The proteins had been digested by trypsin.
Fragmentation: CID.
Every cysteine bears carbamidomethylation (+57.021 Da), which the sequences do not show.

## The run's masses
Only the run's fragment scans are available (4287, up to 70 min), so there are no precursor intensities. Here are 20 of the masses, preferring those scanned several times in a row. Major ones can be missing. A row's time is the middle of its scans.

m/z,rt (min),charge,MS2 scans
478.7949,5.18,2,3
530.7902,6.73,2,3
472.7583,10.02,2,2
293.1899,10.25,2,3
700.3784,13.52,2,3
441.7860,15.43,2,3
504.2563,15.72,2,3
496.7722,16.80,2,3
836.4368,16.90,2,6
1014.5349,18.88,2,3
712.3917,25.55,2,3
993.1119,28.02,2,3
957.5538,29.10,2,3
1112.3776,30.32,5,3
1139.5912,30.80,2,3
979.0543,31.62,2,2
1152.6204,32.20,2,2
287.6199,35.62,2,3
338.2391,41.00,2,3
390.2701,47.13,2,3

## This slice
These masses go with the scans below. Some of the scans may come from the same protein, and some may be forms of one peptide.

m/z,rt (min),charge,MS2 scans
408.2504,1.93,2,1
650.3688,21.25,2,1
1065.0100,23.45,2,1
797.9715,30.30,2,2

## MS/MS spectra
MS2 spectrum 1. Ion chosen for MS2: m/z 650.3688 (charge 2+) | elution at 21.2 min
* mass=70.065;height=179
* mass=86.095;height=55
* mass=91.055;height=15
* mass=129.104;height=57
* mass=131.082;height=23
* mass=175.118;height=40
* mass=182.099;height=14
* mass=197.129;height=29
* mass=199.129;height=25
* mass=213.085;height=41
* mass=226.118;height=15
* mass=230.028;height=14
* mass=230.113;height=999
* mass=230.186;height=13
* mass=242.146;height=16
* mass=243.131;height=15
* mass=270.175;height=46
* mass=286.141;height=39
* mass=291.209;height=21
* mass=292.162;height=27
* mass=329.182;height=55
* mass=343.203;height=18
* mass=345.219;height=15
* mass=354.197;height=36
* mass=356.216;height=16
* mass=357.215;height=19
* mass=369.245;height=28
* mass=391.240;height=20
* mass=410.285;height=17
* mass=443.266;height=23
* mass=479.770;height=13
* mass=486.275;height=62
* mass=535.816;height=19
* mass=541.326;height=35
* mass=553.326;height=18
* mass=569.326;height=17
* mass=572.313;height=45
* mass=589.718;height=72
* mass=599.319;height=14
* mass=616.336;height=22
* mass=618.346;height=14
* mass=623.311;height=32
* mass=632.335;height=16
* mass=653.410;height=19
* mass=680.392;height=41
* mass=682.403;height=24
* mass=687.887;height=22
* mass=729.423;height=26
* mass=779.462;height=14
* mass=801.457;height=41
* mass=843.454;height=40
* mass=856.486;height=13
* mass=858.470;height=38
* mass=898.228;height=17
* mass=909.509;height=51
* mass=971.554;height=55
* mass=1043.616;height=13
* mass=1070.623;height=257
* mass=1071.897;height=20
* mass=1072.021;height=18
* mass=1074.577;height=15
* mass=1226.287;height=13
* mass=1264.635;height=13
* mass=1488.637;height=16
Candidates: {"AGTVIANIAKDAR": "70%"}
Labelled peaks:
* mass=70.065;height=179 = ?
* mass=86.095;height=55 = immonium L/I
* mass=91.055;height=15 = ?
* mass=129.104;height=57 = ?
* mass=131.082;height=23 = ?
* mass=175.118;height=40 = y1
* mass=182.099;height=14 = ?
* mass=197.129;height=29 = ?
* mass=199.129;height=25 = ?
* mass=213.085;height=41 = ?
* mass=226.118;height=15 = ?
* mass=230.028;height=14 = ?
* mass=230.113;height=999 = b3
* mass=230.186;height=13 = ?
* mass=242.146;height=16 = ?
* mass=243.131;height=15 = ?
* mass=270.175;height=46 = ?
* mass=286.141;height=39 = ?
* mass=291.209;height=21 = ?
* mass=292.162;height=27 = ?
* mass=329.182;height=55 = b4
* mass=343.203;height=18 = ?
* mass=345.219;height=15 = ?
* mass=354.197;height=36 = ?
* mass=356.216;height=16 = ?
* mass=357.215;height=19 = ?
* mass=369.245;height=28 = ?
* mass=391.240;height=20 = ?
* mass=410.285;height=17 = ?
* mass=443.266;height=23 = ?
* mass=479.770;height=13 = ?
* mass=486.275;height=62 = y9²⁺
* mass=535.816;height=19 = y10²⁺
* mass=541.326;height=35 = ?
* mass=553.326;height=18 = ?
* mass=569.326;height=17 = ?
* mass=572.313;height=45 = ?
* mass=589.718;height=72 = ?
* mass=599.319;height=14 = ?
* mass=616.336;height=22 = ?
* mass=618.346;height=14 = ?
* mass=623.311;height=32 = ?
* mass=632.335;height=16 = ?
* mass=653.410;height=19 = ?
* mass=680.392;height=41 = ?
* mass=682.403;height=24 = ?
* mass=687.887;height=22 = ?
* mass=729.423;height=26 = ?
* mass=779.462;height=14 = ?
* mass=801.457;height=41 = ?
* mass=843.454;height=40 = ?
* mass=856.486;height=13 = ?
* mass=858.470;height=38 = y8
* mass=898.228;height=17 = ?
* mass=909.509;height=51 = ?
* mass=971.554;height=55 = y9
* mass=1043.616;height=13 = ?
* mass=1070.623;height=257 = y10
* mass=1071.897;height=20 = ?
* mass=1072.021;height=18 = ?
* mass=1074.577;height=15 = ?
* mass=1226.287;height=13 = ?
* mass=1264.635;height=13 = ?
* mass=1488.637;height=16 = ?

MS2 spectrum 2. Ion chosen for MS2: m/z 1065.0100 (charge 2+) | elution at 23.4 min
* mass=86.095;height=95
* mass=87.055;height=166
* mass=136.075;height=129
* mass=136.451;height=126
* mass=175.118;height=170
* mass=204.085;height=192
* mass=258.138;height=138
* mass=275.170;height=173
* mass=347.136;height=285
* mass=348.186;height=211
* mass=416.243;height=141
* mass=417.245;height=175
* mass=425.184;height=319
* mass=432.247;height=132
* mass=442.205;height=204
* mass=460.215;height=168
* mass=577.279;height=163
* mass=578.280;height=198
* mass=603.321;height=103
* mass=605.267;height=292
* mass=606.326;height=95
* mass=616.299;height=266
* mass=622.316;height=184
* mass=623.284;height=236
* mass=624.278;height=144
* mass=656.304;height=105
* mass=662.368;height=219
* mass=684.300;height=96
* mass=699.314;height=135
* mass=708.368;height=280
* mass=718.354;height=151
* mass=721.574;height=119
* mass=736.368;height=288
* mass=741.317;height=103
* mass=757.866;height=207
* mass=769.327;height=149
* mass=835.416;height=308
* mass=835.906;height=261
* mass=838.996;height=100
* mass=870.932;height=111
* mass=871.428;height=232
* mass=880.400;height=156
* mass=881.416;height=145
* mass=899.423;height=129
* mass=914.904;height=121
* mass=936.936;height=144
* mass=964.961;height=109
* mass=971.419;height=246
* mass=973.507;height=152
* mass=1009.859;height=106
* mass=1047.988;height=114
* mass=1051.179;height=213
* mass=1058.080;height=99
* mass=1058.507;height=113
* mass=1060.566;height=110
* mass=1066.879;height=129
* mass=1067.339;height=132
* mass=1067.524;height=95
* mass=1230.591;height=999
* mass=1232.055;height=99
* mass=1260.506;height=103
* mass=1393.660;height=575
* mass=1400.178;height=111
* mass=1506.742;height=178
Candidates: {"SIGMAYIYPCPVDVMKER": "99%"}
Labelled peaks:
* mass=86.095;height=95 = immonium L/I
* mass=87.055;height=166 = ?
* mass=136.075;height=129 = immonium Y
* mass=136.451;height=126 = ?
* mass=175.118;height=170 = y1
* mass=204.085;height=192 = ?
* mass=258.138;height=138 = ?
* mass=275.170;height=173 = ?
* mass=347.136;height=285 = ?
* mass=348.186;height=211 = ?
* mass=416.243;height=141 = ?
* mass=417.245;height=175 = ?
* mass=425.184;height=319 = ?
* mass=432.247;height=132 = ?
* mass=442.205;height=204 = b5-H2O
* mass=460.215;height=168 = b5
* mass=577.279;height=163 = ?
* mass=578.280;height=198 = ?
* mass=603.321;height=103 = ?
* mass=605.267;height=292 = b6-H2O
* mass=606.326;height=95 = ?
* mass=616.299;height=266 = ?
* mass=622.316;height=184 = ?
* mass=623.284;height=236 = b6
* mass=624.278;height=144 = ?
* mass=656.304;height=105 = ?
* mass=662.368;height=219 = y5
* mass=684.300;height=96 = ?
* mass=699.314;height=135 = ?
* mass=708.368;height=280 = a7
* mass=718.354;height=151 = b7-H2O
* mass=721.574;height=119 = ?
* mass=736.368;height=288 = b7
* mass=741.317;height=103 = ?
* mass=757.866;height=207 = ?
* mass=769.327;height=149 = ?
* mass=835.416;height=308 = y13²⁺
* mass=835.906;height=261 = ?
* mass=838.996;height=100 = ?
* mass=870.932;height=111 = y14²⁺
* mass=871.428;height=232 = ?
* mass=880.400;height=156 = ?
* mass=881.416;height=145 = b8-H2O
* mass=899.423;height=129 = b8
* mass=914.904;height=121 = ?
* mass=936.936;height=144 = ?
* mass=964.961;height=109 = y16²⁺
* mass=971.419;height=246 = ?
* mass=973.507;height=152 = y8
* mass=1009.859;height=106 = ?
* mass=1047.988;height=114 = ?
* mass=1051.179;height=213 = ?
* mass=1058.080;height=99 = ?
* mass=1058.507;height=113 = ?
* mass=1060.566;height=110 = ?
* mass=1066.879;height=129 = ?
* mass=1067.339;height=132 = ?
* mass=1067.524;height=95 = ?
* mass=1230.591;height=999 = y10
* mass=1232.055;height=99 = ?
* mass=1260.506;height=103 = ?
* mass=1393.660;height=575 = y11
* mass=1400.178;height=111 = ?
* mass=1506.742;height=178 = y12

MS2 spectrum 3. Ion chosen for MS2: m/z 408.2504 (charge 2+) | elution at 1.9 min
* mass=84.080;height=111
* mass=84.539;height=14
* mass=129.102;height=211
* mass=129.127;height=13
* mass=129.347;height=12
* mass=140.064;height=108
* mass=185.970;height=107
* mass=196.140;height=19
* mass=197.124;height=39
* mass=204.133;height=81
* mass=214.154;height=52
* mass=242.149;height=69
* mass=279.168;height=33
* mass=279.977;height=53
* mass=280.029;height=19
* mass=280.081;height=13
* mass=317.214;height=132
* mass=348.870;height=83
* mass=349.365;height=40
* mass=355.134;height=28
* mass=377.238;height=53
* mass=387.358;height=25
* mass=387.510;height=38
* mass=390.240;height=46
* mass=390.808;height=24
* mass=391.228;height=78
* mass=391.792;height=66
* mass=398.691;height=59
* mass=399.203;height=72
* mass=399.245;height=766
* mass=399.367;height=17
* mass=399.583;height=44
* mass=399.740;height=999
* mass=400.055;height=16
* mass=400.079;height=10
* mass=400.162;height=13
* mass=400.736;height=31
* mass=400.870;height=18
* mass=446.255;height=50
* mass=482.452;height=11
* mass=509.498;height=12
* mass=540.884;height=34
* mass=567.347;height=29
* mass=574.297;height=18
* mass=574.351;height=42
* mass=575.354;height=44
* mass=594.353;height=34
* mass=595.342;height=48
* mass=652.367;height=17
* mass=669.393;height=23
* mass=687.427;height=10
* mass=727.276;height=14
Candidates: {"QIKELGK": "99%"}
Labelled peaks:
* mass=84.080;height=111 = immonium K-NH3
* mass=84.539;height=14 = ?
* mass=129.102;height=211 = y1-H2O
* mass=129.127;height=13 = ?
* mass=129.347;height=12 = ?
* mass=140.064;height=108 = ?
* mass=185.970;height=107 = ?
* mass=196.140;height=19 = ?
* mass=197.124;height=39 = ?
* mass=204.133;height=81 = y2
* mass=214.154;height=52 = a2
* mass=242.149;height=69 = b2
* mass=279.168;height=33 = y5-NH3²⁺
* mass=279.977;height=53 = ?
* mass=280.029;height=19 = ?
* mass=280.081;height=13 = ?
* mass=317.214;height=132 = y3
* mass=348.870;height=83 = ?
* mass=349.365;height=40 = ?
* mass=355.134;height=28 = ?
* mass=377.238;height=53 = ?
* mass=387.358;height=25 = ?
* mass=387.510;height=38 = ?
* mass=390.240;height=46 = ?
* mass=390.808;height=24 = ?
* mass=391.228;height=78 = ?
* mass=391.792;height=66 = ?
* mass=398.691;height=59 = ?
* mass=399.203;height=72 = ?
* mass=399.245;height=766 = prec-H2O²⁺
* mass=399.367;height=17 = ?
* mass=399.583;height=44 = ?
* mass=399.740;height=999 = prec-NH3²⁺
* mass=400.055;height=16 = ?
* mass=400.079;height=10 = ?
* mass=400.162;height=13 = ?
* mass=400.736;height=31 = ?
* mass=400.870;height=18 = ?
* mass=446.255;height=50 = y4
* mass=482.452;height=11 = ?
* mass=509.498;height=12 = ?
* mass=540.884;height=34 = ?
* mass=567.347;height=29 = ?
* mass=574.297;height=18 = ?
* mass=574.351;height=42 = y5
* mass=575.354;height=44 = ?
* mass=594.353;height=34 = b5-H2O
* mass=595.342;height=48 = b5-NH3
* mass=652.367;height=17 = b6-NH3
* mass=669.393;height=23 = b6
* mass=687.427;height=10 = y6
* mass=727.276;height=14 = ?

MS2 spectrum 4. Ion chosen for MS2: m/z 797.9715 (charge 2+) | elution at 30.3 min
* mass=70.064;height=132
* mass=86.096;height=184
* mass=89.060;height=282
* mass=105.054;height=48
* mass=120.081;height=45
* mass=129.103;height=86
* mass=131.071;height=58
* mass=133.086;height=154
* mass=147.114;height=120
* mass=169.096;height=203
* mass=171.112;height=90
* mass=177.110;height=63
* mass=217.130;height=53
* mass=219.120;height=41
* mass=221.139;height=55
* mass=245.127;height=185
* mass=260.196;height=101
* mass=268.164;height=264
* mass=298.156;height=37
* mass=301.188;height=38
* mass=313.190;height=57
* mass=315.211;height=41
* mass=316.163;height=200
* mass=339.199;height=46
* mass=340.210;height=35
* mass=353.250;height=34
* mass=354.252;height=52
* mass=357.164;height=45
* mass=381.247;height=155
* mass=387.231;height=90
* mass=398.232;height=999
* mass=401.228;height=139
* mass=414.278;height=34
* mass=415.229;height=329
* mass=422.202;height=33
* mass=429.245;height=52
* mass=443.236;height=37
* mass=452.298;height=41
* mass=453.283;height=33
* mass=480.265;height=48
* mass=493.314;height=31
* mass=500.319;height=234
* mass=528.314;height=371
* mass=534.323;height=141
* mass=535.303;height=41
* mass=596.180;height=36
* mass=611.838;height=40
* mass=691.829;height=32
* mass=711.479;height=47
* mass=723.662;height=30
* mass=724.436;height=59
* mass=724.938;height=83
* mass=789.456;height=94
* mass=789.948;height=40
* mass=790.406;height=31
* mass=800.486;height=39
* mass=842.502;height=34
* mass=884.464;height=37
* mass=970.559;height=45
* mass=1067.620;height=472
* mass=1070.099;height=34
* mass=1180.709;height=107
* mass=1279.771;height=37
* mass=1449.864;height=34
Candidates: {"FPAVLPQMPLQLIK": "99%"}
Labelled peaks:
* mass=70.064;height=132 = immonium P
* mass=86.096;height=184 = immonium L/I
* mass=89.060;height=282 = ?
* mass=105.054;height=48 = ?
* mass=120.081;height=45 = immonium F
* mass=129.103;height=86 = y1-H2O
* mass=131.071;height=58 = ?
* mass=133.086;height=154 = ?
* mass=147.114;height=120 = y1
* mass=169.096;height=203 = int PA
* mass=171.112;height=90 = int AV
* mass=177.110;height=63 = ?
* mass=217.130;height=53 = a2
* mass=219.120;height=41 = ?
* mass=221.139;height=55 = ?
* mass=245.127;height=185 = b2
* mass=260.196;height=101 = y2
* mass=268.164;height=264 = int PAV
* mass=298.156;height=37 = b3-H2O
* mass=301.188;height=38 = ?
* mass=313.190;height=57 = ?
* mass=315.211;height=41 = ?
* mass=316.163;height=200 = b3
* mass=339.199;height=46 = int LPQ
* mass=340.210;height=35 = ?
* mass=353.250;height=34 = ?
* mass=354.252;height=52 = ?
* mass=357.164;height=45 = ?
* mass=381.247;height=155 = int PAVL
* mass=387.231;height=90 = ?
* mass=398.232;height=999 = ?
* mass=401.228;height=139 = ?
* mass=414.278;height=34 = ?
* mass=415.229;height=329 = b4
* mass=422.202;height=33 = ?
* mass=429.245;height=52 = ?
* mass=443.236;height=37 = ?
* mass=452.298;height=41 = ?
* mass=453.283;height=33 = ?
* mass=480.265;height=48 = ?
* mass=493.314;height=31 = ?
* mass=500.319;height=234 = a5
* mass=528.314;height=371 = b5
* mass=534.323;height=141 = y9²⁺
* mass=535.303;height=41 = ?
* mass=596.180;height=36 = ?
* mass=611.838;height=40 = ?
* mass=691.829;height=32 = ?
* mass=711.479;height=47 = y6
* mass=723.662;height=30 = ?
* mass=724.436;height=59 = y13²⁺
* mass=724.938;height=83 = y13²⁺ isotope
* mass=789.456;height=94 = prec-NH3²⁺
* mass=789.948;height=40 = ?
* mass=790.406;height=31 = ?
* mass=800.486;height=39 = ?
* mass=842.502;height=34 = y7
* mass=884.464;height=37 = b8
* mass=970.559;height=45 = y8
* mass=1067.620;height=472 = y9
* mass=1070.099;height=34 = ?
* mass=1180.709;height=107 = y10
* mass=1279.771;height=37 = y11
* mass=1449.864;height=34 = ?

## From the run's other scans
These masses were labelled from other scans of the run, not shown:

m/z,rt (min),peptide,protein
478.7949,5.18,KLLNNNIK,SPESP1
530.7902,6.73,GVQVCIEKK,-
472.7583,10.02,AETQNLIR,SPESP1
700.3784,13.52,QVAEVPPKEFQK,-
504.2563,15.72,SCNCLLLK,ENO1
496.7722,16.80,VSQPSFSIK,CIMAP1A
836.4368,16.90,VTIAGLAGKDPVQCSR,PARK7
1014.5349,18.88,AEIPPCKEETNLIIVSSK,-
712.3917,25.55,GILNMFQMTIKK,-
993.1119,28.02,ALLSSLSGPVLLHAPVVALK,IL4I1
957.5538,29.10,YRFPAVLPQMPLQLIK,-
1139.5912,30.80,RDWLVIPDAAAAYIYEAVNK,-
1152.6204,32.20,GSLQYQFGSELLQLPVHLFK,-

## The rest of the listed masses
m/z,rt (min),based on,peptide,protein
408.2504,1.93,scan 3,QIKELGK,-
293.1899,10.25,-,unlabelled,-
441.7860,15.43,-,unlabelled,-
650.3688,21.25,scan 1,AGTVIANIAKDAR (uncertain),-
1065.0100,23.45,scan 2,SIGMAYIYPCPVDVMKER,-
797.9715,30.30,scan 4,FPAVLPQMPLQLIK,-
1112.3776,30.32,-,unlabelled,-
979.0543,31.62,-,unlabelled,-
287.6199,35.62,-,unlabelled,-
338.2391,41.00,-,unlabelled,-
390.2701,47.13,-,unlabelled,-